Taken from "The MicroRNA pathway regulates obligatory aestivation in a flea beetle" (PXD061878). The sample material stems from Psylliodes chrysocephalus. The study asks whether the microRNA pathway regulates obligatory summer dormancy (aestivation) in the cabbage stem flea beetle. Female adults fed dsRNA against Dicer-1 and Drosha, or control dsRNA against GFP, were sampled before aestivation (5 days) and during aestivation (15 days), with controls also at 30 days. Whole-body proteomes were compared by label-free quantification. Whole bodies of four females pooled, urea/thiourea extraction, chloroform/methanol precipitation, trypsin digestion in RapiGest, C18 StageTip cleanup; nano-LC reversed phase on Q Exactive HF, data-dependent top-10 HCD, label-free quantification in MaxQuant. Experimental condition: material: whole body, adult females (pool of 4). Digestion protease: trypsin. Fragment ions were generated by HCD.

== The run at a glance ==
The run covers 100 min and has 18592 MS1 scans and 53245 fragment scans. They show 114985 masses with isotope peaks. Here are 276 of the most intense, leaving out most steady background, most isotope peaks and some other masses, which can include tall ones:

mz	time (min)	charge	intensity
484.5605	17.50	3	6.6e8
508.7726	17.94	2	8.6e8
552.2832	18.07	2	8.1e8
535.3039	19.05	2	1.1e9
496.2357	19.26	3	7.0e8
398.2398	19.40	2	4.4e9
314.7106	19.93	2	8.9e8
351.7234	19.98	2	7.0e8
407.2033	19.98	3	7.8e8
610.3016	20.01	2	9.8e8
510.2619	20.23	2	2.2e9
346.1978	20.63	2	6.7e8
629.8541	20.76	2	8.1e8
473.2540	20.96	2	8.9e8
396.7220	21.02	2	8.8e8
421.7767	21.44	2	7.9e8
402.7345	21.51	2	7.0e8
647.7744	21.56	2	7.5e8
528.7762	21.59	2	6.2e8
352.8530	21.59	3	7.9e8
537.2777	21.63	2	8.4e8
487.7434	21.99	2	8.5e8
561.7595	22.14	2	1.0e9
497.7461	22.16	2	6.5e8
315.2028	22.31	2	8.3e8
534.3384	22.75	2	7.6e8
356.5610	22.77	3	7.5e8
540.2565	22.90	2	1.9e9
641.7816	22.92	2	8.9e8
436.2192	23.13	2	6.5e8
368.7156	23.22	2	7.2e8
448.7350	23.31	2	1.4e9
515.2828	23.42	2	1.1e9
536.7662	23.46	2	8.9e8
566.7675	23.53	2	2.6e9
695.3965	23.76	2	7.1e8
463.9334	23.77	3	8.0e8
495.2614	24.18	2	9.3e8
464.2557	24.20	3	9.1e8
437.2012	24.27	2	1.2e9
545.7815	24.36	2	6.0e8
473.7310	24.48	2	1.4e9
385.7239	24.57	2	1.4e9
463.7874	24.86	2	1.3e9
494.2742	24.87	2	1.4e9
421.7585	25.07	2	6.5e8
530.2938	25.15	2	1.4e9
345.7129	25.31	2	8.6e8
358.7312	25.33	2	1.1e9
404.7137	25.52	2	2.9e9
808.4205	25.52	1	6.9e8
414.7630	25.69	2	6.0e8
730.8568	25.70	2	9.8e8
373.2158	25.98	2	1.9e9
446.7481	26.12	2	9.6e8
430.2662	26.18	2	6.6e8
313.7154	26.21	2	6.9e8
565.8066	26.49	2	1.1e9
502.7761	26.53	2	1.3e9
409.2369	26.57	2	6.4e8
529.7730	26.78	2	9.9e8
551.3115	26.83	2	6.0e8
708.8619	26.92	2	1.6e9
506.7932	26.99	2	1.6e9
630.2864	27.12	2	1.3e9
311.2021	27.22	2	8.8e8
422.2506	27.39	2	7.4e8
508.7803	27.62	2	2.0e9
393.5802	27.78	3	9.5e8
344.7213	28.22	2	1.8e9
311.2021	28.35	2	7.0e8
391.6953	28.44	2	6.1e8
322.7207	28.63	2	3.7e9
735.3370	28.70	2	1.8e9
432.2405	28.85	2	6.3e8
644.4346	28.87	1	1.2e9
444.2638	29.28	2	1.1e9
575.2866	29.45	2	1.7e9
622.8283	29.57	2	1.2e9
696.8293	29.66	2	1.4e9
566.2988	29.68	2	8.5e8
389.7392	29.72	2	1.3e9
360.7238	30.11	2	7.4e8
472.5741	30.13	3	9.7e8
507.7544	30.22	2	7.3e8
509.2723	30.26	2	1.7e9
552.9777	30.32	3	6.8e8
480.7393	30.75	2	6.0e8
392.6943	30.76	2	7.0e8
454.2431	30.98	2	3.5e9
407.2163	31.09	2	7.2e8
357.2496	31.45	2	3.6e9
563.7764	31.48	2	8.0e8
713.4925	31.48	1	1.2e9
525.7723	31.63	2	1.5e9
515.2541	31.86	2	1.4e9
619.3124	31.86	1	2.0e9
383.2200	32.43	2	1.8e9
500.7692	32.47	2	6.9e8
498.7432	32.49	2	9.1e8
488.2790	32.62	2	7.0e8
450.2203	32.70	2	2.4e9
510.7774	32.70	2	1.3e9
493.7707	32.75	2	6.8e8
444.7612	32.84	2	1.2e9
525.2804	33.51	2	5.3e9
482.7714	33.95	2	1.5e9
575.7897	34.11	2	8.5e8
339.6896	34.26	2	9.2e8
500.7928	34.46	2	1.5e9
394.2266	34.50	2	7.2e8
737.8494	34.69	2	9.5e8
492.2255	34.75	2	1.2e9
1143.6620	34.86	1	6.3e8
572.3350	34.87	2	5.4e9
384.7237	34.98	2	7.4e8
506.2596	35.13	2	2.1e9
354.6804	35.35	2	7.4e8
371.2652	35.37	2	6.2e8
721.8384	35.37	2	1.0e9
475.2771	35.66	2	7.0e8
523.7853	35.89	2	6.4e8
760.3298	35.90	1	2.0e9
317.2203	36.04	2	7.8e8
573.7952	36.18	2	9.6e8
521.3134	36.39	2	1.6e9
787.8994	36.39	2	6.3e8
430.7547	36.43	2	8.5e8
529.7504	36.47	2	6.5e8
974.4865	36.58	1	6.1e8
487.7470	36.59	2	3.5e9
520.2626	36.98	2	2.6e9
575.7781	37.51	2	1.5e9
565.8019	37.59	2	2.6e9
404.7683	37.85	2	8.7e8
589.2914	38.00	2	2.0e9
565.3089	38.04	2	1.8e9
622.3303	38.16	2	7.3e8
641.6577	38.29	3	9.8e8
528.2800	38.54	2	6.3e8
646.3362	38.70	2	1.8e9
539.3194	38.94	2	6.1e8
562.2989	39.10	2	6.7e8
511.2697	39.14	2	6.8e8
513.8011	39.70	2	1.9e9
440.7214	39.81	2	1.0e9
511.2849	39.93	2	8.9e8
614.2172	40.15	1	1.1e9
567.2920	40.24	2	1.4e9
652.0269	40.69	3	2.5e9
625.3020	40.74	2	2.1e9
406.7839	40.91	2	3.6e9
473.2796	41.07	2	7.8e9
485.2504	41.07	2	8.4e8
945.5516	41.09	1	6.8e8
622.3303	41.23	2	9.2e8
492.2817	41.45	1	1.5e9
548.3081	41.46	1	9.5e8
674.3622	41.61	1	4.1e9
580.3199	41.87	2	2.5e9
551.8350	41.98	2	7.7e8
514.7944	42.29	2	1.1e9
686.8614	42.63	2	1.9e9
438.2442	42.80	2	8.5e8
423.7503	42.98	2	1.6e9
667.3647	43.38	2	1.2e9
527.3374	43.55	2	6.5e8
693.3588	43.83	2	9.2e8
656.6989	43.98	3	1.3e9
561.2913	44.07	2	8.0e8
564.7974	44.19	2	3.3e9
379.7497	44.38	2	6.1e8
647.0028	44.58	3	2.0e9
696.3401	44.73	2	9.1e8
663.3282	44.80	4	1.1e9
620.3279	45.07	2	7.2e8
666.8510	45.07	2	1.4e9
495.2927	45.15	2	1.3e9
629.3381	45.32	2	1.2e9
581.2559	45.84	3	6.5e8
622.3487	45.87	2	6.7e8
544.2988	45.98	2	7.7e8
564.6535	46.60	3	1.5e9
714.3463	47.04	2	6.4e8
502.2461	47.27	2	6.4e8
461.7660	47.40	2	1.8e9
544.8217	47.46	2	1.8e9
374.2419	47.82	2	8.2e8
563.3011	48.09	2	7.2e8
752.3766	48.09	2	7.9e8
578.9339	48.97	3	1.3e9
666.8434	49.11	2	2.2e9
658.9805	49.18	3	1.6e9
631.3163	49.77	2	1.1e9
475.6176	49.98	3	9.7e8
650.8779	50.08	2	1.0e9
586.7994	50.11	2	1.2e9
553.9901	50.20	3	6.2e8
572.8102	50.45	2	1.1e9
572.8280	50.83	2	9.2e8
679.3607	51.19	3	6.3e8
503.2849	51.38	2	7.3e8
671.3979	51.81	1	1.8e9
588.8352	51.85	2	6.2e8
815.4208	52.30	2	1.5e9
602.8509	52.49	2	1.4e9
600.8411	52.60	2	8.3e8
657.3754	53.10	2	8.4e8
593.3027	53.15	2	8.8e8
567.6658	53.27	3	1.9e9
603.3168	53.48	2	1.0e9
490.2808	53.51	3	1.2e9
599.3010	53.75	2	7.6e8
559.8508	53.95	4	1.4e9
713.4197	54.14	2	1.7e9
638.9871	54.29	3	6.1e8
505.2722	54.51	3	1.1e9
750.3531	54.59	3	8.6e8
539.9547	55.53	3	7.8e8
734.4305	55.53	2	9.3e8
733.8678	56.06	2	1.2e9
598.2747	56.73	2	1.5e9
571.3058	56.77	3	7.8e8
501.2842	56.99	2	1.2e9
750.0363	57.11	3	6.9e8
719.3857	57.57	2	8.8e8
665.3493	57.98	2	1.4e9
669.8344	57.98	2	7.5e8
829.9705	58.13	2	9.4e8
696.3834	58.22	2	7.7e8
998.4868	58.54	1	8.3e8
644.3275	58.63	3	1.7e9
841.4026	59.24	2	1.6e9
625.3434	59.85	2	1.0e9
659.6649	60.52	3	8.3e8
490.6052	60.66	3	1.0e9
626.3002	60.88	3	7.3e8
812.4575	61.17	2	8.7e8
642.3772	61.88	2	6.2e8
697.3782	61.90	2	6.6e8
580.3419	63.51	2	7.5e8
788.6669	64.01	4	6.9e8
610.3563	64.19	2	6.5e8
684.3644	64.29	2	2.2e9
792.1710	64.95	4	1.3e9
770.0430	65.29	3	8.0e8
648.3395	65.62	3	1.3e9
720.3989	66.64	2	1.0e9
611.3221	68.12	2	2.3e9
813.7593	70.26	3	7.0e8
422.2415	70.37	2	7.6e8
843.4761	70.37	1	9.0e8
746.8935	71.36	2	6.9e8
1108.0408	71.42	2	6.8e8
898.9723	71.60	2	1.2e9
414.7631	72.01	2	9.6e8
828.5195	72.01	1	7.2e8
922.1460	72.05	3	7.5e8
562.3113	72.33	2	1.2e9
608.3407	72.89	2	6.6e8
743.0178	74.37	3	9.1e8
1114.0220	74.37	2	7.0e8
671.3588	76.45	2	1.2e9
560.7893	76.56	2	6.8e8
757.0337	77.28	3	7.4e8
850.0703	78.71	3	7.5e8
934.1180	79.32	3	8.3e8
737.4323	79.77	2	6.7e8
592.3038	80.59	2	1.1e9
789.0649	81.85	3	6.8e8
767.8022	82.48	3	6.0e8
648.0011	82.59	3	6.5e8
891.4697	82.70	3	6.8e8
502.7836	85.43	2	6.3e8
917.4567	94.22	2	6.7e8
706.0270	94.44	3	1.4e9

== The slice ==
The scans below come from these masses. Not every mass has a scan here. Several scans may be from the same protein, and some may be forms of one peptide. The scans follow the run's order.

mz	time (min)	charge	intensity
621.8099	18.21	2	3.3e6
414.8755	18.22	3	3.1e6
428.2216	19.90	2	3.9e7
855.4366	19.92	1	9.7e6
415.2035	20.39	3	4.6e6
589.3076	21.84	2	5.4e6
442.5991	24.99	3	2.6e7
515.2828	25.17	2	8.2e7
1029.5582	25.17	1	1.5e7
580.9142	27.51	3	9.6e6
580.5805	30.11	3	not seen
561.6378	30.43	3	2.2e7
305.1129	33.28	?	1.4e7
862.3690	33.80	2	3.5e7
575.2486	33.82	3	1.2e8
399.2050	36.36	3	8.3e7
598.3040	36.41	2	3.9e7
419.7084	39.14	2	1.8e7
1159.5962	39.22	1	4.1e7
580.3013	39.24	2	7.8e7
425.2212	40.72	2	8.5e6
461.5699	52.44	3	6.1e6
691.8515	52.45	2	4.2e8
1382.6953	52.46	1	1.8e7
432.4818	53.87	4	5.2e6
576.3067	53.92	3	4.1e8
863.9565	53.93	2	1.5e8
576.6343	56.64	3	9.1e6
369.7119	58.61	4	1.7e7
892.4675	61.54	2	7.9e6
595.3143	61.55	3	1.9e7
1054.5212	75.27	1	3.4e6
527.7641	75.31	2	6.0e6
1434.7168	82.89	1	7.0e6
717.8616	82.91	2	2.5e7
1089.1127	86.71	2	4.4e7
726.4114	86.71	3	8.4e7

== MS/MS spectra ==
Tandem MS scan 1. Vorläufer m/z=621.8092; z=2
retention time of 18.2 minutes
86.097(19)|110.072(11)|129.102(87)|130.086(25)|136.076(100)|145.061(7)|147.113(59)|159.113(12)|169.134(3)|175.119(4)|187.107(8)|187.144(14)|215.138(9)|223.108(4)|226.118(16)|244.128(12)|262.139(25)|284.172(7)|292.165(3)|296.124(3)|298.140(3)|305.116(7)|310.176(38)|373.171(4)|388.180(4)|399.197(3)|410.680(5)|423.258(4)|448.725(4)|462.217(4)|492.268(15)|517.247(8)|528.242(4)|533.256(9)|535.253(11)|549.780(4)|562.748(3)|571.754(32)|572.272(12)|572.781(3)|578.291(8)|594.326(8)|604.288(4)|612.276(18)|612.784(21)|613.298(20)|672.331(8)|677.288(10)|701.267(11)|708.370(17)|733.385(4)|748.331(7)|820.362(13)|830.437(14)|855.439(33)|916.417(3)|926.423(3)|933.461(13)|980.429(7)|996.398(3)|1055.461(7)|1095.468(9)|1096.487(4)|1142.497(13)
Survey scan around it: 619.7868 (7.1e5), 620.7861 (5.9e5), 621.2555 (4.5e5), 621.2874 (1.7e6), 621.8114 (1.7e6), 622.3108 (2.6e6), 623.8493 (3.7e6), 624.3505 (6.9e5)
Fragment assignments:
147.113: y1
310.176: y2
423.258: y3
594.326: y5
708.370: y6
855.439: y7
492.268: y8^2
549.780: y9^2
578.291: y10^2
145.061: b2
388.180: b4
535.253: b5
820.362: b8
410.680: b8^2
933.461: b9
1096.487: b10
129.102: y1-H2O
130.086: y1-NH3
292.165: y2-H2O
517.247: b5-H2O
916.417: b9-NH3
613.298: precursor-NH3^2
244.128: internal DK
399.197: internal NGNL
86.097: L/I immonium
136.076: Y immonium
Putative peptide: SGDKFNGNLYK, probability 0.99
From: Serpin domain-containing protein (PSYICH_LOCUS5996, A0A9P0CN97)

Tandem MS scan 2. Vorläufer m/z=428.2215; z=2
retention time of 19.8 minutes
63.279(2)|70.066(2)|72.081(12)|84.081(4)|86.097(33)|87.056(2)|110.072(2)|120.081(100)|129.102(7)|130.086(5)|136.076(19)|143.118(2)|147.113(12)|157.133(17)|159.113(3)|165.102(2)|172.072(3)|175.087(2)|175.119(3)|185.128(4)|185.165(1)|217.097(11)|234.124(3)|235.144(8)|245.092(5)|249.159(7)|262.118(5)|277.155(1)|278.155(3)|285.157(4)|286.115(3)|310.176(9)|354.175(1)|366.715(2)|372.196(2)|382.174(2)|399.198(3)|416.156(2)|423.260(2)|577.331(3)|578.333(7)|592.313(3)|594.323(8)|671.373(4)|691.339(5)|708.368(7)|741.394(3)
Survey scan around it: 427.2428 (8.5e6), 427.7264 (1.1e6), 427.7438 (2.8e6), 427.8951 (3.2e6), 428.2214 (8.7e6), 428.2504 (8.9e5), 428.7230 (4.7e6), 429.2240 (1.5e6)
Against scan 1, the neutral mass is about 387.18 Da lighter. Recurring here: that scan's y1, y2, y3, y5 and y6.
Fragment assignments:
147.113: y1
310.176: y2
423.260: y3
594.323: y5
708.368: y6
262.118: b2
129.102: y1-H2O
130.086: y1-NH3
691.339: y6-NH3
245.092: b2-NH3
416.156: b4-NH3
234.124: a2
172.072: internal NG
249.159: internal LY-CO
277.155: internal LY
285.157: internal GNL
286.115: internal NGN
399.198: internal NGNL
84.081: K-NH3 immonium
86.097: L/I immonium
87.056: N immonium
120.081: F immonium
136.076: Y immonium
Putative peptide: FNGNLYK, probability 0.98
From: Serpin domain-containing protein (PSYICH_LOCUS5996, A0A9P0CN97)

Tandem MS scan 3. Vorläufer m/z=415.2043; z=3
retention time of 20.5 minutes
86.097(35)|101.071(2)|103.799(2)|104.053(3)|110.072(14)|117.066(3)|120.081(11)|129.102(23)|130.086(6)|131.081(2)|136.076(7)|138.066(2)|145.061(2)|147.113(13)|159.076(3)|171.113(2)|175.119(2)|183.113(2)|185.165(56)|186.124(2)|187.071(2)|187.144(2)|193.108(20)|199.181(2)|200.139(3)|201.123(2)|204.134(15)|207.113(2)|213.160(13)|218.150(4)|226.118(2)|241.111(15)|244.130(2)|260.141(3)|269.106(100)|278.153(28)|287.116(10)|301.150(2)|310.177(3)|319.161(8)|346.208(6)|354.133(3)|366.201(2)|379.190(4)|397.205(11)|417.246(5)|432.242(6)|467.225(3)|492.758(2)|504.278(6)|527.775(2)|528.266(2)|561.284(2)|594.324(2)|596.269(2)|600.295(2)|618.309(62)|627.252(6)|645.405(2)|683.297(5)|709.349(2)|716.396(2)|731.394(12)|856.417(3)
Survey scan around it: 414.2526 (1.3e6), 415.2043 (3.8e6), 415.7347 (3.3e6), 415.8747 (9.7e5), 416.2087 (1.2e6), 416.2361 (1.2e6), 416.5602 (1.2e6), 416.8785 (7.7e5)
Against scan 1, this peptide measures about 0.99 Da heavier. The peaks in common include scan 1's b2, y1, y2 and y5. Shifted by that mass, divided by the ion's charge: that scan's y6 to 709.349, y7 to 856.417, y8^2 to 492.758.
Fragment assignments:
147.113: y1
310.177: y2
594.324: y5
709.349: y6
856.417: y7
492.758: y8^2
145.061: b2
129.102: y1-H2O
130.086: y1-NH3
117.066: a2
86.097: L/I immonium
120.081: F immonium
136.076: Y immonium
Putative peptide: SGDKFN(deam)GNLYK, probability 0.90
From: Serpin domain-containing protein (PSYICH_LOCUS5996, A0A9P0CN97)
Likely also present: DTHLC(cam)ISAGAAK (3+, m/z 415.21): y2 218.150, y4 346.208, y5 417.246, b4 467.225, y6 504.278, b5 627.252

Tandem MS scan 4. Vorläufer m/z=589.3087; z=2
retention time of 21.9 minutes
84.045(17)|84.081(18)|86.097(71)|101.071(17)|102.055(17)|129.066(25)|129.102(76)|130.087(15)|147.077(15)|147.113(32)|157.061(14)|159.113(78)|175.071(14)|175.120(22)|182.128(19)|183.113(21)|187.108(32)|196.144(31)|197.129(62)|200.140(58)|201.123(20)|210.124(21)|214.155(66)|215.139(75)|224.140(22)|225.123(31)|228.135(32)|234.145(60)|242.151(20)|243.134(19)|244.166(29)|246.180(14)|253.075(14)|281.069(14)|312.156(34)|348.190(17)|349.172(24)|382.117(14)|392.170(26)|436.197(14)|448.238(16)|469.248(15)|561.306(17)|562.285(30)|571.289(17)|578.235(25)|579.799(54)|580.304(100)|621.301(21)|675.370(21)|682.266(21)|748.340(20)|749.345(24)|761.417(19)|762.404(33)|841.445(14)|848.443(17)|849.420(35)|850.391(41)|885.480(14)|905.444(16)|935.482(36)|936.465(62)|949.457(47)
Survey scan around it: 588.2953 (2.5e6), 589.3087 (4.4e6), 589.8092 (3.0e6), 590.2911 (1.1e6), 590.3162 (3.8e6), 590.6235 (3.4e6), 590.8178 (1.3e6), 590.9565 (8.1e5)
Fragment assignments:
147.113: y1
234.145: y2
349.172: y3
448.238: y4
562.285: y5
675.370: y6
762.404: y7
936.465: y9
242.151: b2
129.102: y1-H2O
130.087: y1-NH3
224.140: b2-H2O
225.123: b2-NH3
312.156: b3-NH3
101.071: a1
214.155: a2
580.304: precursor-H2O^2
84.045: Q-NH3 immonium
84.081: K-NH3 immonium
86.097: L/I immonium
Putative peptide: QLSSSLNVN(deam)SK, probability 0.95
From: Serpin domain-containing protein (PSYICH_LOCUS5996, A0A9P0CN97)

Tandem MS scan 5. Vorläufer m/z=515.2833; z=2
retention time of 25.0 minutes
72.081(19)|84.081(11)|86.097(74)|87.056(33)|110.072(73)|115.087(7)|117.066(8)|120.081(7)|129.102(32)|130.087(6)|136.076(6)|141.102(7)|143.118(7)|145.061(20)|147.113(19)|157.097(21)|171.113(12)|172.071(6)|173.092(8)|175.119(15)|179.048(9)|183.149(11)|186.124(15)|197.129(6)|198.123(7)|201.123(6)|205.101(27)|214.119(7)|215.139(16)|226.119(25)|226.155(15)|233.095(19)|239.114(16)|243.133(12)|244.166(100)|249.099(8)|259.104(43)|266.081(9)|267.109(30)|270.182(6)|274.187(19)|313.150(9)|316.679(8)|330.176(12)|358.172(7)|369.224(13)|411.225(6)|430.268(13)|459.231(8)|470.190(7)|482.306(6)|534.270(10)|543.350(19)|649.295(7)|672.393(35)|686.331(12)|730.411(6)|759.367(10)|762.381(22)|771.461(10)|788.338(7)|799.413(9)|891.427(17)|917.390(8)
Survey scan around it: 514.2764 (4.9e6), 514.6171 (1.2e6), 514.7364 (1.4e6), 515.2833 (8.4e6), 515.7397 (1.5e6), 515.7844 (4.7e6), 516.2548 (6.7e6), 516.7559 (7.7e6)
Fragment assignments:
147.113: y1
244.166: y2
430.268: y4
543.350: y5
672.393: y6
771.461: y7
145.061: b2
259.104: b3
358.172: b4
129.102: y1-H2O
130.087: y1-NH3
226.155: y2-H2O
470.190: b5-NH3
117.066: a2
330.176: a4
72.081: V immonium
84.081: K-NH3 immonium
86.097: L/I immonium
87.056: N immonium
Putative peptide: SGNVEISVPK, probability 0.99
From: Serpin domain-containing protein (PSYICH_LOCUS5996, A0A9P0CN97)

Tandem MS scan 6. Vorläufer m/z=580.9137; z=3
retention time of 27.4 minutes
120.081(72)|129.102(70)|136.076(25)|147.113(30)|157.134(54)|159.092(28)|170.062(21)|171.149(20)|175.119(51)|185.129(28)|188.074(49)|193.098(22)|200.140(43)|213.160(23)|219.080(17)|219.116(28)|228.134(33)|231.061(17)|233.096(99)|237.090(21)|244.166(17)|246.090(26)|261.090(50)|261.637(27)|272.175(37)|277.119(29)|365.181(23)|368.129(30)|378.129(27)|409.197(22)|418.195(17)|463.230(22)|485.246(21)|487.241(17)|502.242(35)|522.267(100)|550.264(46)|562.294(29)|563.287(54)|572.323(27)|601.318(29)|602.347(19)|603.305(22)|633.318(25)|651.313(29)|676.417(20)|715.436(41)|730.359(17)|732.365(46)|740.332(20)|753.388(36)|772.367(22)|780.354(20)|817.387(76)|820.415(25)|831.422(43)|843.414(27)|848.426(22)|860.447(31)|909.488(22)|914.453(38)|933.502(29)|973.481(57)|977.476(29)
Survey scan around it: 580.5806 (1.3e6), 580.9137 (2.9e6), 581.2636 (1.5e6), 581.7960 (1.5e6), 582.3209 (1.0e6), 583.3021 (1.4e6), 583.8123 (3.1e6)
Fragment assignments:
147.113: y1
365.181: y3
502.242: y4
601.318: y5
730.359: y6
817.387: y7
409.197: y7^2
973.481: y9
487.241: y9^2
740.332: y13^2
261.090: b2
129.102: y1-H2O
277.119: y2-NH3
753.388: y7-CH4SO
233.096: a2
378.129: internal DDF
120.081: F immonium
Putative peptide: MEDDFEGVSEVHAM(ox)K as its M+1 isotope, probability 0.99
From: Serpin domain-containing protein (PSYICH_LOCUS5996, A0A9P0CN97)

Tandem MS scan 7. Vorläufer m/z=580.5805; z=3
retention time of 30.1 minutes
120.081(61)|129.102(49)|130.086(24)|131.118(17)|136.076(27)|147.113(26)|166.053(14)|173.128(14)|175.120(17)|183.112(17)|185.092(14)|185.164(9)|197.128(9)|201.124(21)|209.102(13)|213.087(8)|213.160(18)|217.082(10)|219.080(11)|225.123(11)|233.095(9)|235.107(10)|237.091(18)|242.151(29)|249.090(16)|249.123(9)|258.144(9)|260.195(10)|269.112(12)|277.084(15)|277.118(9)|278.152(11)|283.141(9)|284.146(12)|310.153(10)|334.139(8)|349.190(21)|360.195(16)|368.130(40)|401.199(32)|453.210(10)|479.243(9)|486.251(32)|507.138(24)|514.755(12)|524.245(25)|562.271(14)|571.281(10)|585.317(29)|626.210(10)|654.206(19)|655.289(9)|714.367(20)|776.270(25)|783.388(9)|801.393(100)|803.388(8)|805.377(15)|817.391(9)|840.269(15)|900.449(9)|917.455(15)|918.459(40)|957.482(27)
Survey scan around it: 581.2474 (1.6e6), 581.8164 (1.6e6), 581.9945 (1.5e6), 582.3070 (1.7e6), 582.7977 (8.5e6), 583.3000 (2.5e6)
Fragment assignments:
147.113: y1
278.152: y2
349.190: y3
486.251: y4
585.317: y5
801.393: y7
401.199: y7^2
957.482: y9
479.243: y9^2
277.084: b2
507.138: b4
654.206: b5
840.269: b7
129.102: y1-H2O
130.086: y1-NH3
783.388: y7-H2O
213.087: b2-CH4SO
776.270: b7-CH4SO
249.090: a2
626.210: a5
209.102: internal HA
217.082: internal SE
249.123: internal FE-CO
277.118: internal FE
334.139: internal FEG
453.210: internal SEVH
120.081: F immonium
Putative peptide: M(ox)EDDFEGVSEVHAMK, probability 0.99
From: Serpin domain-containing protein (PSYICH_LOCUS5996, A0A9P0CN97)

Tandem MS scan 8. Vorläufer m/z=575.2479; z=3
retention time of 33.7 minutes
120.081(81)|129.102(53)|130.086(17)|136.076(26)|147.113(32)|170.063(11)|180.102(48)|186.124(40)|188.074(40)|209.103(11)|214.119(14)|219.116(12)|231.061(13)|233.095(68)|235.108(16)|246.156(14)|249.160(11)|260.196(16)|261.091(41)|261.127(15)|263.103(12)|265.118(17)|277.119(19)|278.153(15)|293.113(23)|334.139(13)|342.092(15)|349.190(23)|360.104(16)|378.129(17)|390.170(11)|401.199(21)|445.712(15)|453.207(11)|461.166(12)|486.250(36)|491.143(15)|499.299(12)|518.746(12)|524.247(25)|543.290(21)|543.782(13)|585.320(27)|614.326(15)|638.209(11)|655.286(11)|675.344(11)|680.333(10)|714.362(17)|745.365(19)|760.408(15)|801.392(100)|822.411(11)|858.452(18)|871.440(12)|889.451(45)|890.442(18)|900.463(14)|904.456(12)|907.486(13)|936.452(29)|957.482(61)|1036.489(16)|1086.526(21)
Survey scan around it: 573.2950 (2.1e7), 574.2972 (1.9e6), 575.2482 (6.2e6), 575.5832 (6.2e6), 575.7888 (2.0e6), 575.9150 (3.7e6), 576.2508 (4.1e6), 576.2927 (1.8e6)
Against scan 7, the neutral mass is about 16.00 Da lighter. Recurring here: scan 7's y1, y2, y3, y4, y5, y7, y7^2 and y9. Shifted by that mass: that scan's b2 to 261.091, b4 to 491.143, b5 to 638.209.
Fragment assignments:
147.113: y1
278.153: y2
349.190: y3
486.250: y4
585.320: y5
714.362: y6
801.392: y7
401.199: y7^2
900.463: y8
957.482: y9
1086.526: y10
261.091: b2
491.143: b4
638.209: b5
129.102: y1-H2O
130.086: y1-NH3
261.127: y2-NH3
233.095: a2
209.103: internal HA
231.061: internal DD
235.108: internal DF-CO
263.103: internal DF
277.119: internal FE
334.139: internal FEG
342.092: internal EDD-H2O
360.104: internal EDD
378.129: internal DDF
453.207: internal SEVH
120.081: F immonium
Putative peptide: MEDDFEGVSEVHAMK, probability 0.99
From: Serpin domain-containing protein (PSYICH_LOCUS5996, A0A9P0CN97)
Likely also present: IM(ox)ELEEELK (2+, m/z 575.29): y2 260.196, b3 390.170, y6 760.408, y7 889.451, y8 1036.489

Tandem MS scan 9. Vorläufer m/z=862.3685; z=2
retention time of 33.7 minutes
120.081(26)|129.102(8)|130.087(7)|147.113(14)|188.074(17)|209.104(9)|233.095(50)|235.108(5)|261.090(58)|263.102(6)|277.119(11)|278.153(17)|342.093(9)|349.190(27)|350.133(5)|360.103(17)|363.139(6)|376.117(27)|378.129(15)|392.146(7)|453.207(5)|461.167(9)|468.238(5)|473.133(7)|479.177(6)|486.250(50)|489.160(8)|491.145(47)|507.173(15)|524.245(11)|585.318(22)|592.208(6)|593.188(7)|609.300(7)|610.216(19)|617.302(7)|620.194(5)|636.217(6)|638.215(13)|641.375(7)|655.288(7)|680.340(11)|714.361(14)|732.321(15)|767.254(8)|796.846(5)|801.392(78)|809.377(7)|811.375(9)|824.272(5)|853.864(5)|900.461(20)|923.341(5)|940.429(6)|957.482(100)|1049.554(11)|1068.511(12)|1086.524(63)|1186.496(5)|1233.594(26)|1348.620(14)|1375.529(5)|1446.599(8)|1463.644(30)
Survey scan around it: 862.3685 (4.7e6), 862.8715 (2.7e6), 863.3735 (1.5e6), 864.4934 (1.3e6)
Same neutral mass as scan 8, in a different charge state and at about the same time. The peaks in common include scan 8's y3, y4, y5, y6, y7, y8, y9 and y10.
Fragment assignments:
147.113: y1
278.153: y2
349.190: y3
486.250: y4
585.318: y5
714.361: y6
801.392: y7
900.461: y8
957.482: y9
1086.524: y10
1233.594: y11
617.302: y11^2
1348.620: y12
1463.644: y13
732.321: y13^2
796.846: y14^2
261.090: b2
376.117: b3
491.145: b4
638.215: b5
767.254: b6
824.272: b7
923.341: b8
129.102: y1-H2O
130.087: y1-NH3
468.238: y4-H2O
1068.511: y10-H2O
473.133: b4-H2O
233.095: a2
610.216: a5
209.104: internal HA
235.108: internal DF-CO
263.102: internal DF
277.119: internal FE
342.093: internal EDD-H2O
360.103: internal EDD
378.129: internal DDF
392.146: internal DFE
453.207: internal SEVH
507.173: internal EDDF
120.081: F immonium
Putative peptide: MEDDFEGVSEVHAMK, probability 0.99
From: Serpin domain-containing protein (PSYICH_LOCUS5996, A0A9P0CN97)

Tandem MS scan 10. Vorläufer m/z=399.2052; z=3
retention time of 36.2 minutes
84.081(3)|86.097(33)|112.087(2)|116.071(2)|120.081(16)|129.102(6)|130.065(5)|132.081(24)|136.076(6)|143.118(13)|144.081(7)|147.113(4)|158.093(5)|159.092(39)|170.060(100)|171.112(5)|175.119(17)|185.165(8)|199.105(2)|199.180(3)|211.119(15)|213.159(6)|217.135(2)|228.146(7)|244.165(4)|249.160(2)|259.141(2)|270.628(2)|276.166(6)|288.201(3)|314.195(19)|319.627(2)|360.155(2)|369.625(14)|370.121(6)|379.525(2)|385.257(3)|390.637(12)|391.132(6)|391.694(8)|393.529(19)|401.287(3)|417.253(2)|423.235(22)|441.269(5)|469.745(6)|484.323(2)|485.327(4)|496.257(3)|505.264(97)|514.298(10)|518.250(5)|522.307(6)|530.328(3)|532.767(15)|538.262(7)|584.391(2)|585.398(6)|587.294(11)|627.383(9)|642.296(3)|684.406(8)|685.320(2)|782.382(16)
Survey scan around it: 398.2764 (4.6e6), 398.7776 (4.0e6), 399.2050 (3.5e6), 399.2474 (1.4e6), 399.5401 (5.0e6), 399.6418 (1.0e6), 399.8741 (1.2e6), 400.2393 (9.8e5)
Fragment assignments:
175.119: y1
276.166: y2
423.235: y3
538.262: y4
782.382: y6
391.694: y6^2
469.745: y7^2
505.264: y8^2
158.093: y1-NH3
259.141: y2-NH3
496.257: y8-H2O^2
199.105: b3-NH3^2
393.529: precursor-NH3^3
360.155: internal PFD
112.087: R-NH3 immonium
120.081: F immonium
159.092: W immonium
Putative peptide: WARPFDFTR, probability 0.99
From: Serpin domain-containing protein (PSYICH_LOCUS5996, A0A9P0CN97)

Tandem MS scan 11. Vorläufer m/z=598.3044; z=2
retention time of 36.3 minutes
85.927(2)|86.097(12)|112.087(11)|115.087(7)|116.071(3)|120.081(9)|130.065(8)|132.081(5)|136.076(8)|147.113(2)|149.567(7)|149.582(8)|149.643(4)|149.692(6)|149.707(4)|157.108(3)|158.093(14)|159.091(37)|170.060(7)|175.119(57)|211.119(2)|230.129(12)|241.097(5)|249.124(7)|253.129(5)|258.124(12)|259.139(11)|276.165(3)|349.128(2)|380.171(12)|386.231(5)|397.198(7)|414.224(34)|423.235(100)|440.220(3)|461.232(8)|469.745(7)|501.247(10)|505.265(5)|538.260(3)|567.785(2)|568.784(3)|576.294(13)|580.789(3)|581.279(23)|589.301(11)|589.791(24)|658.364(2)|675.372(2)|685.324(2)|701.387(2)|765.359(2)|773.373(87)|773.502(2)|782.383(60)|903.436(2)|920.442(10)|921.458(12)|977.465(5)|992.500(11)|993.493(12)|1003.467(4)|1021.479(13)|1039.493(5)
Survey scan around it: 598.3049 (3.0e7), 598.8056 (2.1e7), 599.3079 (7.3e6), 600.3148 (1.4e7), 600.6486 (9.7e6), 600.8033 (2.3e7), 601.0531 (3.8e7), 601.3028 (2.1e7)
The same neutral mass as scan 10, in a different charge state and at about the same time. Shared peaks include that scan's y1, y2, y3, y4, y6, y7^2 and y8^2.
Fragment assignments:
175.119: y1
276.165: y2
423.235: y3
538.260: y4
685.324: y5
782.383: y6
469.745: y7^2
505.265: y8^2
258.124: b2
414.224: b3
773.373: b6
920.442: b7
1021.479: b8
157.108: y1-H2O
158.093: y1-NH3
259.139: y2-NH3
765.359: y6-NH3
921.458: y7-NH3
461.232: y7-NH3^2
992.500: y8-NH3
397.198: b3-NH3
1003.467: b8-H2O
230.129: a2
386.231: a3
993.493: a8
589.301: precursor-H2O^2
589.791: precursor-NH3^2
249.124: internal FT
112.087: R-NH3 immonium
120.081: F immonium
159.091: W immonium
Putative peptide: WARPFDFTR, probability 0.99
From: Serpin domain-containing protein (PSYICH_LOCUS5996, A0A9P0CN97)

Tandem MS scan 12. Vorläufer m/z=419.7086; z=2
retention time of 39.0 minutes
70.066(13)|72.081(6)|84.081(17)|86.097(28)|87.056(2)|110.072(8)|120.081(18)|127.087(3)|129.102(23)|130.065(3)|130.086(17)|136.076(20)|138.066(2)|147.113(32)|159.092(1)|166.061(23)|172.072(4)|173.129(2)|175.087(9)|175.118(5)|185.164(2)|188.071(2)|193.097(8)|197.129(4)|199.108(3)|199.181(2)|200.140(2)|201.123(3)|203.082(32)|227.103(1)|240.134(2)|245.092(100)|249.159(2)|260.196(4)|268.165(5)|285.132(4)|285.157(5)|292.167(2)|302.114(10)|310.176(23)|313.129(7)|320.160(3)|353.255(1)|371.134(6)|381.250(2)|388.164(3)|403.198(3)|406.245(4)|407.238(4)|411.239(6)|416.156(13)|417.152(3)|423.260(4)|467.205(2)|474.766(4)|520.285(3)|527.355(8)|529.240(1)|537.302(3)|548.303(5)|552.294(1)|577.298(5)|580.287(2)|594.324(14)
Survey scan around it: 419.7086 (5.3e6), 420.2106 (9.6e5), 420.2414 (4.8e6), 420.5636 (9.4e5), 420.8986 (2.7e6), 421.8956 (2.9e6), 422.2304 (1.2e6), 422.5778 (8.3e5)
Relative to scan 2, this peptide measures about 17.03 Da lighter. Recurring here: scan 2's y1, y2, y3 and y5. Moved by the same mass: scan 2's b2 to 245.092.
Fragment assignments:
147.113: y1
310.176: y2
423.260: y3
537.302: y4
594.324: y5
245.092: b2
302.114: b3
416.156: b4
529.240: b5
129.102: y1-H2O
130.086: y1-NH3
292.167: y2-H2O
577.298: y5-NH3
388.164: a4
172.072: internal GN
285.157: internal GNL
84.081: K-NH3 immonium
86.097: L/I immonium
87.056: N immonium
120.081: F immonium
136.076: Y immonium
Putative peptide: FN(-nh3)GNLYK, probability 0.70
From: Serpin domain-containing protein (PSYICH_LOCUS5996, A0A9P0CN97), if the peptide is right

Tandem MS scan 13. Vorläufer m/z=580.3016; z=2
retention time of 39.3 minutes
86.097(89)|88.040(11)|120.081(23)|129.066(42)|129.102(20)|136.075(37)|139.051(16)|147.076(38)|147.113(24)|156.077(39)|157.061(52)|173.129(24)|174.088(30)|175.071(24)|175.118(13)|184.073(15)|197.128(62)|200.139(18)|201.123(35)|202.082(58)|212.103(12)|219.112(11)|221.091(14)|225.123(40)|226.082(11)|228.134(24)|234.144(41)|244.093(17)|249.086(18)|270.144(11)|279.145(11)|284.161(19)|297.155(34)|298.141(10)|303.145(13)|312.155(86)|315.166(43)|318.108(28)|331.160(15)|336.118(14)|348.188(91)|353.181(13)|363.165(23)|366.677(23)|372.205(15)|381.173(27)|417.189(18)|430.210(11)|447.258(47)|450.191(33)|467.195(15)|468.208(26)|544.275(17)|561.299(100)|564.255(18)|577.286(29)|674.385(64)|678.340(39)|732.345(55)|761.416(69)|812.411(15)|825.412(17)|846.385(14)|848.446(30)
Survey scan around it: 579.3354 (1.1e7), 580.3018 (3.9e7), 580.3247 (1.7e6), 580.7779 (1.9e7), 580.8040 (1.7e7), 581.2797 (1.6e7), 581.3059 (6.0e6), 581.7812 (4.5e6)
Fragment assignments:
147.113: y1
234.144: y2
348.188: y3
447.258: y4
561.299: y5
674.385: y6
761.416: y7
848.446: y8
225.123: b2
312.155: b3
812.411: b8
129.102: y1-H2O
331.160: y3-NH3
544.275: y5-NH3
372.205: y7-H2O^2
381.173: b4-H2O
468.208: b5-H2O
197.128: a2
284.161: a3
147.076: internal SS-CO
157.061: internal SS-H2O
173.129: internal LS-CO
174.088: internal NS-CO
175.071: internal SS
184.073: internal NS-H2O
200.139: internal LN-CO
201.123: internal LS
202.082: internal NS
228.134: internal LN
297.155: internal SLN-H2O
315.166: internal SLN
86.097: L/I immonium
Putative peptide: (pyro)-QLSSSLNVNSK, probability 0.99
From: Serpin domain-containing protein (PSYICH_LOCUS5996, A0A9P0CN97)

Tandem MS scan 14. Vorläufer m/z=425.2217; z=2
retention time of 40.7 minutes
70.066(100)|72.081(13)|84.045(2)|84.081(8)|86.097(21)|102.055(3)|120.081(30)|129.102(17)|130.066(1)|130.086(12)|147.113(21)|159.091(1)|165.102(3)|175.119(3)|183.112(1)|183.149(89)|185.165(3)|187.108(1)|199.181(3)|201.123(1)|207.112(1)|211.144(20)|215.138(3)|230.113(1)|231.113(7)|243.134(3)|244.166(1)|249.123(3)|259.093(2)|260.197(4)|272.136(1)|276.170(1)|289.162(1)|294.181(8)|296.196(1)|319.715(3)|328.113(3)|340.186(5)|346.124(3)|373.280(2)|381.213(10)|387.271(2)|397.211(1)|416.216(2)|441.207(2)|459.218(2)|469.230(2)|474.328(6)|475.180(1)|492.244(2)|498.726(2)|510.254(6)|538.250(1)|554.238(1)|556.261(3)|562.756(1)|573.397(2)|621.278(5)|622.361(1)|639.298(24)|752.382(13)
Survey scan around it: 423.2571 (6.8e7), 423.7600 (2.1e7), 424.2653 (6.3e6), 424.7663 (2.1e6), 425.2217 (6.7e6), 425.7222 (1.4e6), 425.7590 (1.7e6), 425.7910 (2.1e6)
Fragment assignments:
147.113: y1
294.181: y2
381.213: y3
510.254: y4
639.298: y5
752.382: y6
211.144: b2
340.186: b3
469.230: b4
556.261: b5
129.102: y1-H2O
130.086: y1-NH3
276.170: y2-H2O
492.244: y4-H2O
538.250: b5-H2O
183.149: a2
416.216: precursor-H2O^2
215.138: internal IE-CO
243.134: internal IE
259.093: internal EE
328.113: internal EES-H2O
346.124: internal EES
70.066: P immonium
84.045: E-H2O immonium
84.081: K-NH3 immonium
86.097: L/I immonium
102.055: E immonium
120.081: F immonium
Putative peptide: PIEESFK, probability 0.99
From: Serpin domain-containing protein (PSYICH_LOCUS5996, A0A9P0CN97)

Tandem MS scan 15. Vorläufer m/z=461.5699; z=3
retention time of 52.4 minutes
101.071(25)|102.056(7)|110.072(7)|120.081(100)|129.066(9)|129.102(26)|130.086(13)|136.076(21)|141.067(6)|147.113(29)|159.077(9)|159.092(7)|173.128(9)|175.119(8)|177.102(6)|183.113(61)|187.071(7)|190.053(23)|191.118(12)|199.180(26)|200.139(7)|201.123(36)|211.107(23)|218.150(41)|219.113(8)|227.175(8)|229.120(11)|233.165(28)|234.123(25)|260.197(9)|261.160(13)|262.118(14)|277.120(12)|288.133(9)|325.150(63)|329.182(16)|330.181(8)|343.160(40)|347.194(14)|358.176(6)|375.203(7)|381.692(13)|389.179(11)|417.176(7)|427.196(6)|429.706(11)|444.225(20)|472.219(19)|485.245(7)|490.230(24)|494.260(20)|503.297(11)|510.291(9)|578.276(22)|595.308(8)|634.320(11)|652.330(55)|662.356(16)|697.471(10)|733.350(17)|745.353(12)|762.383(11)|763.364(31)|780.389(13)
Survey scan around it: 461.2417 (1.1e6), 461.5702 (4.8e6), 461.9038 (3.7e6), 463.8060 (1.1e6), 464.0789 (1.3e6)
Fragment assignments:
147.113: y1
218.150: y2
347.194: y3
494.260: y4
595.308: y5
652.330: y6
780.389: y7
229.120: b2
343.160: b3
490.230: b4
129.102: y1-H2O
130.086: y1-NH3
200.139: y2-H2O
329.182: y3-H2O
578.276: y5-NH3
634.320: y6-H2O
762.383: y7-H2O
763.364: y7-NH3
381.692: y7-H2O^2
211.107: b2-H2O
325.150: b3-H2O
472.219: b4-H2O
102.056: a1
201.123: a2
141.067: internal GT-H2O
159.077: internal GT
233.165: internal FL-CO
234.123: internal NF-CO
261.160: internal FL
262.118: internal NF
277.120: internal FE
375.203: internal NFL
101.071: Q immonium
120.081: F immonium
Putative peptide: EVNFLQGTFEAK, probability 0.99
From: Serpin domain-containing protein (PSYICH_LOCUS5996, A0A9P0CN97)

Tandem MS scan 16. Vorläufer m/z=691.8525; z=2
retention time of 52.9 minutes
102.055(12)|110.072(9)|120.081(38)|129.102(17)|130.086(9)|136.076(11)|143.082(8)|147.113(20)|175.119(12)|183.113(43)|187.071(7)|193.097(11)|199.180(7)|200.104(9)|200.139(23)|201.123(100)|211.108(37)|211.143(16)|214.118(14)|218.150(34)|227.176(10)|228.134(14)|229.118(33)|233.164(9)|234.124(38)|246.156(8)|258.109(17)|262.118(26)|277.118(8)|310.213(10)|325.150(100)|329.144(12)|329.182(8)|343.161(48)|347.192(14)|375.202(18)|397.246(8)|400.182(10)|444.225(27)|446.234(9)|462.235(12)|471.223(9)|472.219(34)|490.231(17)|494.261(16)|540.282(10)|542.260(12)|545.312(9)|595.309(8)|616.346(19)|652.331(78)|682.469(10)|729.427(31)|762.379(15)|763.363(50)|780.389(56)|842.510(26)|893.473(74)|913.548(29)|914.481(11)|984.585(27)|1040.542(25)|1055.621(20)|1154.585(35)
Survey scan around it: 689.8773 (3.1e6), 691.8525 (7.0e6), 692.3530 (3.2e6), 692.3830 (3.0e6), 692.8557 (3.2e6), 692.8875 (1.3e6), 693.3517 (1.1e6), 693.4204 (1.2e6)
The same neutral mass as scan 15, at another charge. Recurring here: scan 15's b4, y1, y2, y3, y4, y5, y6 and y7.
Fragment assignments:
147.113: y1
218.150: y2
347.192: y3
494.261: y4
595.309: y5
652.331: y6
780.389: y7
893.473: y8
1040.542: y9
1154.585: y10
229.118: b2
343.161: b3
490.231: b4
129.102: y1-H2O
130.086: y1-NH3
200.139: y2-H2O
329.182: y3-H2O
762.379: y7-H2O
763.363: y7-NH3
211.108: b2-H2O
325.150: b3-H2O
472.219: b4-H2O
102.055: a1
201.123: a2
462.235: a4
214.118: internal VN
234.124: internal NF-CO
262.118: internal NF
277.118: internal FE
375.202: internal NFL
120.081: F immonium
Putative peptide: EVNFLQGTFEAK, probability 0.99
From: Serpin domain-containing protein (PSYICH_LOCUS5996, A0A9P0CN97)

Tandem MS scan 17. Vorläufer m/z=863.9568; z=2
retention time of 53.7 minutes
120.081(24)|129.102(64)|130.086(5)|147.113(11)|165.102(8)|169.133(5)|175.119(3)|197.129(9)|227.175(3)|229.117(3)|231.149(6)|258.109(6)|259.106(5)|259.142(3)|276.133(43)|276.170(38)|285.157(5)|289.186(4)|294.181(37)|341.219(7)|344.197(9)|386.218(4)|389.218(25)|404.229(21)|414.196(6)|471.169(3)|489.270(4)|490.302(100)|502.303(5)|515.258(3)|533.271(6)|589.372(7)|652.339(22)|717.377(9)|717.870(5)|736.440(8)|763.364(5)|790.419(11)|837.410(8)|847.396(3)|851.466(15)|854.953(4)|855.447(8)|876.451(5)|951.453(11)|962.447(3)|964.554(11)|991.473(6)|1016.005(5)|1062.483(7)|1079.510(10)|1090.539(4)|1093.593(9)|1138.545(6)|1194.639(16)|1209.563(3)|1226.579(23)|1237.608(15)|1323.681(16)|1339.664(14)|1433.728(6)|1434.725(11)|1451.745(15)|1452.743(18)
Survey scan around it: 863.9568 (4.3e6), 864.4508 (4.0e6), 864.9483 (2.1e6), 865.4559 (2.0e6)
Fragment assignments:
147.113: y1
294.181: y2
490.302: y4
589.372: y5
736.440: y6
851.466: y7
964.554: y8
1093.593: y9
1194.639: y10
1323.681: y11
1451.745: y12
790.419: y13^2
276.170: b2
404.229: b3
533.271: b4
763.364: b6
876.451: b7
991.473: b8
1138.545: b9
1237.608: b10
1433.728: b12
129.102: y1-H2O
130.086: y1-NH3
1434.725: y12-NH3
259.142: b2-NH3
386.218: b3-H2O
515.258: b4-H2O
854.953: precursor-H2O^2
855.447: precursor-NH3^2
169.133: internal VP-CO
197.129: internal VP
229.117: internal ID
258.109: internal QE
344.197: internal FVP
120.081: F immonium
1452.743: y12 iso1
Putative peptide: FKQETEIDFVPVFK, probability 0.99
From: Serpin domain-containing protein (PSYICH_LOCUS5996, A0A9P0CN97)

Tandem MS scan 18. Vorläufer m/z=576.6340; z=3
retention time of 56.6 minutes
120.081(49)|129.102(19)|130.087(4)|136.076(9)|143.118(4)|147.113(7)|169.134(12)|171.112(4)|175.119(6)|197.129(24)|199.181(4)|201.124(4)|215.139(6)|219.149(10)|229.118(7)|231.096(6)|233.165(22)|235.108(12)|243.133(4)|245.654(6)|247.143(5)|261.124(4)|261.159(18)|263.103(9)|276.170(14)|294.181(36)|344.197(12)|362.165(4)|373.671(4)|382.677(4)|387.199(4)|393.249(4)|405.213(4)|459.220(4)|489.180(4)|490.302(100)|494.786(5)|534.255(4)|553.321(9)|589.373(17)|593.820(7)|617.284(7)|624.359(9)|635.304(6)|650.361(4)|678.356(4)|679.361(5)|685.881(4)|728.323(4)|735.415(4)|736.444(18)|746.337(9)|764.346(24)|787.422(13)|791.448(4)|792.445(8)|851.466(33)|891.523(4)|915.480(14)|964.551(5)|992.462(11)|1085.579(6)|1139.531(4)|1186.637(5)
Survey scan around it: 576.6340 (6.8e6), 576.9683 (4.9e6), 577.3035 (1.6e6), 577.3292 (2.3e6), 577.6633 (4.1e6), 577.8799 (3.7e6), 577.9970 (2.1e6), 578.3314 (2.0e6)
Against scan 17, this peptide measures about 0.98 Da heavier. Shared peaks include scan 17's b2, y1, y2, y4, y5, y6, y7 and y8. Moved by the same mass: scan 17's b3 to 405.213, b4 to 534.255, b6 to 764.346, b8 to 992.462, b9 to 1139.531.
Fragment assignments:
147.113: y1
294.181: y2
393.249: y3
197.129: y3^2
490.302: y4
245.654: y4^2
589.373: y5
736.444: y6
851.466: y7
964.551: y8
276.170: b2
405.213: b3
534.255: b4
635.304: b5
764.346: b6
382.677: b6^2
992.462: b8
1139.531: b9
129.102: y1-H2O
130.087: y1-NH3
387.199: b3-H2O
746.337: b6-H2O
373.671: b6-H2O^2
201.124: internal ID-CO
215.139: internal EI-CO
219.149: internal FV-CO
229.118: internal ID
231.096: internal ET
235.108: internal DF-CO
243.133: internal EI
247.143: internal FV
263.103: internal DF
344.197: internal FVP
459.220: internal DFVP
489.180: internal Q(deam)ETE
120.081: F immonium
Putative peptide: FKQ(deam)ETEIDFVPVFK, probability 0.99
From: Serpin domain-containing protein (PSYICH_LOCUS5996, A0A9P0CN97)

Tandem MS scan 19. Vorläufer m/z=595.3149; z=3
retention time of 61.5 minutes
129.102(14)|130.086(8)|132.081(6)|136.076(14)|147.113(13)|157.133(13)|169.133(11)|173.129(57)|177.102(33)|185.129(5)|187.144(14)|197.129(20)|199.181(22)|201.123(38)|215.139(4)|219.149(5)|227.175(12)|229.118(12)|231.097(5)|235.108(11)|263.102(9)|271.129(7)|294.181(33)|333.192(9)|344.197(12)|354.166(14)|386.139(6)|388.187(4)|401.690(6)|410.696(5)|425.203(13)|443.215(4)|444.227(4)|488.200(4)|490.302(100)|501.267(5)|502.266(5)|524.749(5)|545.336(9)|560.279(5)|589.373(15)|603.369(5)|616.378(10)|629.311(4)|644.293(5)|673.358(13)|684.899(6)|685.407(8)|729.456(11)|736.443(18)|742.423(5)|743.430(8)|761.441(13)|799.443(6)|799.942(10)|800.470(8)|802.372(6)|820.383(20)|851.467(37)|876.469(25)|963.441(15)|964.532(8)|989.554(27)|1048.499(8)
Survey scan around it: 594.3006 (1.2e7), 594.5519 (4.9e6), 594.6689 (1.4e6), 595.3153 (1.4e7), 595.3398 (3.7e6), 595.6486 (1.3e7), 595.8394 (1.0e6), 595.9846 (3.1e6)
Compared with scan 17, the neutral mass is about 57.02 Da heavier. Recurring here: scan 17's y1, y2, y4, y5, y6 and y7. Shifted by that mass: scan 17's b2 to 333.192, b6 to 820.383, b8 to 1048.499.
Fragment assignments:
147.113: y1
294.181: y2
197.129: y3^2
490.302: y4
589.373: y5
736.443: y6
851.467: y7
333.192: b2
820.383: b6
410.696: b6^2
1048.499: b8
524.749: b8^2
129.102: y1-H2O
130.086: y1-NH3
444.227: b3-NH3
802.372: b6-H2O
401.690: b6-H2O^2
177.102: a1
344.197: internal FVP
488.200: internal QETE
Putative peptide: (cam)-FKQETEIDFVPVFK, probability 0.60; or FK(cam)QETEIDFVPVFK, probability 0.10
Localization is not certain.
From: Serpin domain-containing protein (PSYICH_LOCUS5996, A0A9P0CN97), if the peptide is right

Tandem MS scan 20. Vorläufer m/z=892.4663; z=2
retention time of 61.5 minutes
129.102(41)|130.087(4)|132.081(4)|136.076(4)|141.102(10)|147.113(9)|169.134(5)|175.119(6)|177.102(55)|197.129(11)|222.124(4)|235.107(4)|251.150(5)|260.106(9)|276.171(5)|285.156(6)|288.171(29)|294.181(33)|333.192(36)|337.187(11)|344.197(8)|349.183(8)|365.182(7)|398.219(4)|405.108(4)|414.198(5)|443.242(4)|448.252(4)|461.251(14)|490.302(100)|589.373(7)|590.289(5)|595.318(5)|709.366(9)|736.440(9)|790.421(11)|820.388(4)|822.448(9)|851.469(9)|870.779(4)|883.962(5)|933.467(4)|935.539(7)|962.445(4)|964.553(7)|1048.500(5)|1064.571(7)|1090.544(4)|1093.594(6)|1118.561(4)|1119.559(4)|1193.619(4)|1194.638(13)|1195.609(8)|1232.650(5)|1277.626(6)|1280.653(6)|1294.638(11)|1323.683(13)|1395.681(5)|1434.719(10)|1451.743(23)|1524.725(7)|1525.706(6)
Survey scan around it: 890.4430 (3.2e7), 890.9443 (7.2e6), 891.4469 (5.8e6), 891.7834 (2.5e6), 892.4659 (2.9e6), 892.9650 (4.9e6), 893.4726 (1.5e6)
Compared with scan 17, the neutral mass is about 57.02 Da heavier. The peaks in common include that scan's y6, y7, y8, y9, y10, y11, y12 and y13^2. Moved by the same mass: that scan's b2 to 333.192, b3 to 461.251, b4 to 590.289, b6 to 820.388, b7 to 933.467.
Fragment assignments:
147.113: y1
294.181: y2
490.302: y4
589.373: y5
736.440: y6
851.469: y7
964.553: y8
1093.594: y9
1194.638: y10
1323.683: y11
1451.743: y12
790.421: y13^2
333.192: b2
461.251: b3
590.289: b4
820.388: b6
933.467: b7
1048.500: b8
1294.638: b10
129.102: y1-H2O
130.087: y1-NH3
276.171: y2-H2O
1434.719: y12-NH3
443.242: b3-H2O
177.102: a1
883.962: precursor-NH3^2
169.134: internal VP-CO
197.129: internal VP
344.197: internal FVP
Putative peptide: (cam)-FKQETEIDFVPVFK, probability 0.85
From: Serpin domain-containing protein (PSYICH_LOCUS5996, A0A9P0CN97)

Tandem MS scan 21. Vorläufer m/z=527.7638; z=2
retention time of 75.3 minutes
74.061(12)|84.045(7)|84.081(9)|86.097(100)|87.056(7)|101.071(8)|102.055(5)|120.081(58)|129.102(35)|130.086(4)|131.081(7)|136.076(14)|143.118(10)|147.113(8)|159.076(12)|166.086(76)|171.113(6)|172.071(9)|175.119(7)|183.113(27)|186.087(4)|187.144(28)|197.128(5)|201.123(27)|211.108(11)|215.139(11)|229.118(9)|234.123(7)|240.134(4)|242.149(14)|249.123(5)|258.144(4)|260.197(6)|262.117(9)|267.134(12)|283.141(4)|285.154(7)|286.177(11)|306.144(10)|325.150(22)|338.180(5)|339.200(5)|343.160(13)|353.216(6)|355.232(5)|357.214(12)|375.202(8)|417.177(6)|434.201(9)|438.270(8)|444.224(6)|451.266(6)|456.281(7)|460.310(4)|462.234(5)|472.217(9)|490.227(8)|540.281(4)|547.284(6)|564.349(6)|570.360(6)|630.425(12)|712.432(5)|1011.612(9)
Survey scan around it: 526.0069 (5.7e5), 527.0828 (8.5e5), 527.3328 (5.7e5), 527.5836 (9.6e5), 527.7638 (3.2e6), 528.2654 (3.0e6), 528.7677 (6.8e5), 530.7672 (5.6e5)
Compared with scan 15, the neutral mass is about 328.17 Da lighter. Shared peaks include scan 15's b2, b3 and b4. Moved by the same mass: scan 15's y4 to 166.086 (y1 here), y5 to 267.134 (y2 here).
Fragment assignments:
166.086: y1
267.134: y2
229.118: b2
343.160: b3
490.227: b4
249.123: y2-H2O
306.144: y3-H2O
434.201: y4-H2O
547.284: y5-H2O
211.108: b2-H2O
325.150: b3-H2O
472.217: b4-H2O
102.055: a1
201.123: a2
462.234: a4
131.081: internal GT-CO
159.076: internal GT
186.087: internal QG
234.123: internal NF-CO
242.149: internal LQ
262.117: internal NF
375.202: internal NFL
74.061: T immonium
84.045: E-H2O immonium
86.097: L/I immonium
87.056: N immonium
101.071: Q immonium
120.081: F immonium
Putative peptide: EVNFLQGTF, probability 0.99
From: Serpin domain-containing protein (PSYICH_LOCUS5996, A0A9P0CN97)

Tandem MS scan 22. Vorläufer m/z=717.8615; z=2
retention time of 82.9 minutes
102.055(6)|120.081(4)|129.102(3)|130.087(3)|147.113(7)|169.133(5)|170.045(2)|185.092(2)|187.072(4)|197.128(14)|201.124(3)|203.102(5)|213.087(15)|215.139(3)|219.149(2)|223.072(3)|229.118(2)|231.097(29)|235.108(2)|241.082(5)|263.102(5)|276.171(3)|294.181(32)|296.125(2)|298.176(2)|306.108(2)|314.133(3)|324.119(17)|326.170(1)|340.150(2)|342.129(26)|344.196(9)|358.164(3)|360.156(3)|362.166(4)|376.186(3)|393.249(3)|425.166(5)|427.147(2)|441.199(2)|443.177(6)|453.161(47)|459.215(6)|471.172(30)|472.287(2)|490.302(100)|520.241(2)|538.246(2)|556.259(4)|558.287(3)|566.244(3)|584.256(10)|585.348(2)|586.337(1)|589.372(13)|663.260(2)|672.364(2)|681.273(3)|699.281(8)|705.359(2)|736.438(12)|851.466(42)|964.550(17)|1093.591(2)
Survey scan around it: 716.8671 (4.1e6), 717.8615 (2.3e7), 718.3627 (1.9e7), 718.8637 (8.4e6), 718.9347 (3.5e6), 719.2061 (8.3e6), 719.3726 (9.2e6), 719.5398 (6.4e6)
Relative to scan 17, this peptide measures about 292.19 Da lighter. The peaks in common include that scan's y1, y2, y4, y5, y6, y7, y8 and y9. Moved by the same mass: that scan's b4 to 241.082 (b2 here), b6 to 471.172 (b4 here), b7 to 584.256 (b5 here), b8 to 699.281 (b6 here).
Fragment assignments:
147.113: y1
294.181: y2
393.249: y3
490.302: y4
589.372: y5
736.438: y6
851.466: y7
964.550: y8
1093.591: y9
241.082: b2
342.129: b3
471.172: b4
584.256: b5
699.281: b6
129.102: y1-H2O
130.087: y1-NH3
276.171: y2-H2O
223.072: b2-H2O
324.119: b3-H2O
453.161: b4-H2O
566.244: b5-H2O
681.273: b6-H2O
213.087: a2
314.133: a3
443.177: a4
556.259: a5
169.133: internal VP-CO
197.128: internal VP
201.124: internal ID-CO
203.102: internal ET-CO
229.118: internal ID
231.097: internal ET
235.108: internal DF-CO
263.102: internal DF
340.150: internal EID-H2O
344.196: internal FVP
358.164: internal EID
376.186: internal IDF
102.055: E immonium
120.081: F immonium
Putative peptide: (pyro)-QETEIDFVPVFK, probability 0.99
From: Serpin domain-containing protein (PSYICH_LOCUS5996, A0A9P0CN97)

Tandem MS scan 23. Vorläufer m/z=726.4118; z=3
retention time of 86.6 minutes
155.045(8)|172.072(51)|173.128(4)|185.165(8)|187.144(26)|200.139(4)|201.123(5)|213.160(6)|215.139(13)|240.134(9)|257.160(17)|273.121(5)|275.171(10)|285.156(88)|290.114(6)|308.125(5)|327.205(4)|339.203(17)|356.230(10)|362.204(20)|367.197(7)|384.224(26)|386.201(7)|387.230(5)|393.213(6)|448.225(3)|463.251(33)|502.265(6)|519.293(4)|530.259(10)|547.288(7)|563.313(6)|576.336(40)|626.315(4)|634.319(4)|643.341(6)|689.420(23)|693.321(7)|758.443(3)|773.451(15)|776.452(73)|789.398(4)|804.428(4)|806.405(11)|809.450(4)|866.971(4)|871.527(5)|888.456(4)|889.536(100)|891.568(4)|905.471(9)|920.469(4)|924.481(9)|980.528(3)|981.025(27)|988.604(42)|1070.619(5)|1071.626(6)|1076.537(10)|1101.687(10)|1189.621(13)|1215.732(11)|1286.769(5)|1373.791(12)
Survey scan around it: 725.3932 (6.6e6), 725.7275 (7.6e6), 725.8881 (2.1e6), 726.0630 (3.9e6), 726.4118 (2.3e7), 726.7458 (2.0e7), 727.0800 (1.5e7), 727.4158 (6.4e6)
Fragment assignments:
275.171: y3
362.204: y4
463.251: y5
576.336: y6
689.420: y7
776.452: y8
889.536: y9
988.604: y10
1101.687: y11
1215.732: y12
1286.769: y13
1373.791: y14
172.072: b2
285.156: b3
384.224: b4
547.288: b5
634.319: b6
804.428: b8
1076.537: b11
1189.621: b12
200.139: y2-H2O
201.123: y2-NH3
758.443: y8-H2O
871.527: y9-H2O
155.045: b2-NH3
367.197: b4-NH3
530.259: b5-NH3
257.160: a3
356.230: a4
519.293: a5
185.165: internal LV-CO
187.144: internal LT-CO
213.160: internal LV
215.139: internal LT
273.121: internal SAN
290.114: internal YSG-H2O
308.125: internal YSG
327.205: internal NLV
386.201: internal LSAN
Putative peptide: GNLVYSGLSANLVLSLLTSGAK, probability 0.99
From: Serpin domain-containing protein (PSYICH_LOCUS5996, A0A9P0CN97)

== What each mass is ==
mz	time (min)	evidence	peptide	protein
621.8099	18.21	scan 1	SGDKFNGNLYK	Serpin domain-containing protein (A0A9P0CN97)
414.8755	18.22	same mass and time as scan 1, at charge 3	SGDKFNGNLYK	Serpin domain-containing protein (A0A9P0CN97)
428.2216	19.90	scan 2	FNGNLYK	Serpin domain-containing protein (A0A9P0CN97)
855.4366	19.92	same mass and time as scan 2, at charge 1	FNGNLYK	Serpin domain-containing protein (A0A9P0CN97)
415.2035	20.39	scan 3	SGDKFN(deam)GNLYK	Serpin domain-containing protein (A0A9P0CN97)
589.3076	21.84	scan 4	QLSSSLNVN(deam)SK	Serpin domain-containing protein (A0A9P0CN97)
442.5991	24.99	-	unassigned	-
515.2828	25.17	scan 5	SGNVEISVPK	Serpin domain-containing protein (A0A9P0CN97)
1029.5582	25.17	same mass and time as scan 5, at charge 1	SGNVEISVPK	Serpin domain-containing protein (A0A9P0CN97)
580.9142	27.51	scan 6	MEDDFEGVSEVHAM(ox)K as its M+1 isotope	Serpin domain-containing protein (A0A9P0CN97)
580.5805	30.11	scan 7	M(ox)EDDFEGVSEVHAMK	Serpin domain-containing protein (A0A9P0CN97)
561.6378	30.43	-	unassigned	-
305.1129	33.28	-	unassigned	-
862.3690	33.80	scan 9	MEDDFEGVSEVHAMK	Serpin domain-containing protein (A0A9P0CN97)
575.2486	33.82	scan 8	MEDDFEGVSEVHAMK	Serpin domain-containing protein (A0A9P0CN97)
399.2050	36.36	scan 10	WARPFDFTR	Serpin domain-containing protein (A0A9P0CN97)
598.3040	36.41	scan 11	WARPFDFTR	Serpin domain-containing protein (A0A9P0CN97)
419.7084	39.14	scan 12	FN(-nh3)GNLYK (uncertain)	Serpin domain-containing protein (A0A9P0CN97), if the peptide is right
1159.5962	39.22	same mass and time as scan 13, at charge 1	(pyro)-QLSSSLNVNSK	Serpin domain-containing protein (A0A9P0CN97)
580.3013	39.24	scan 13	(pyro)-QLSSSLNVNSK	Serpin domain-containing protein (A0A9P0CN97)
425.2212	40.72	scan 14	PIEESFK	Serpin domain-containing protein (A0A9P0CN97)
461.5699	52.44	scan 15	EVNFLQGTFEAK	Serpin domain-containing protein (A0A9P0CN97)
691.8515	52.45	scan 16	EVNFLQGTFEAK	Serpin domain-containing protein (A0A9P0CN97)
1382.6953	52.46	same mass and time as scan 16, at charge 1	EVNFLQGTFEAK	Serpin domain-containing protein (A0A9P0CN97)
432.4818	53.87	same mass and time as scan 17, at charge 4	FKQETEIDFVPVFK	Serpin domain-containing protein (A0A9P0CN97)
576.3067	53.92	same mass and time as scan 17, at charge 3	FKQETEIDFVPVFK	Serpin domain-containing protein (A0A9P0CN97)
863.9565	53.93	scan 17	FKQETEIDFVPVFK	Serpin domain-containing protein (A0A9P0CN97)
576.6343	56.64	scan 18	FKQ(deam)ETEIDFVPVFK	Serpin domain-containing protein (A0A9P0CN97)
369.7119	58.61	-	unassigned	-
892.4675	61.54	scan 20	(cam)-FKQETEIDFVPVFK	Serpin domain-containing protein (A0A9P0CN97)
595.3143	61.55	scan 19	(cam)-FKQETEIDFVPVFK (uncertain)	Serpin domain-containing protein (A0A9P0CN97), if the peptide is right
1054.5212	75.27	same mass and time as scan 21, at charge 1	EVNFLQGTF	Serpin domain-containing protein (A0A9P0CN97)
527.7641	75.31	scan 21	EVNFLQGTF	Serpin domain-containing protein (A0A9P0CN97)
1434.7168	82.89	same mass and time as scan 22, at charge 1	(pyro)-QETEIDFVPVFK	Serpin domain-containing protein (A0A9P0CN97)
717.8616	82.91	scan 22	(pyro)-QETEIDFVPVFK	Serpin domain-containing protein (A0A9P0CN97)
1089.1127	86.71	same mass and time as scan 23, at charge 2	GNLVYSGLSANLVLSLLTSGAK	Serpin domain-containing protein (A0A9P0CN97)
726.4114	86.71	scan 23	GNLVYSGLSANLVLSLLTSGAK	Serpin domain-containing protein (A0A9P0CN97)

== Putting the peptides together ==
- Scans 1, 2, 3, 4, 5, 6, 7, 8, 9, 10, 11, 13, 14, 15, 16, 17, 18, 20, 21, 22 and 23: 12 peptides of Serpin domain-containing protein (PSYICH_LOCUS5996, A0A9P0CN97). These scans cover residues 30-40, 48-69, 95-105, 122-128, 193-201, 214-225 and 262-300 of its 389 residues. Scans 12 and 19 may belong here too.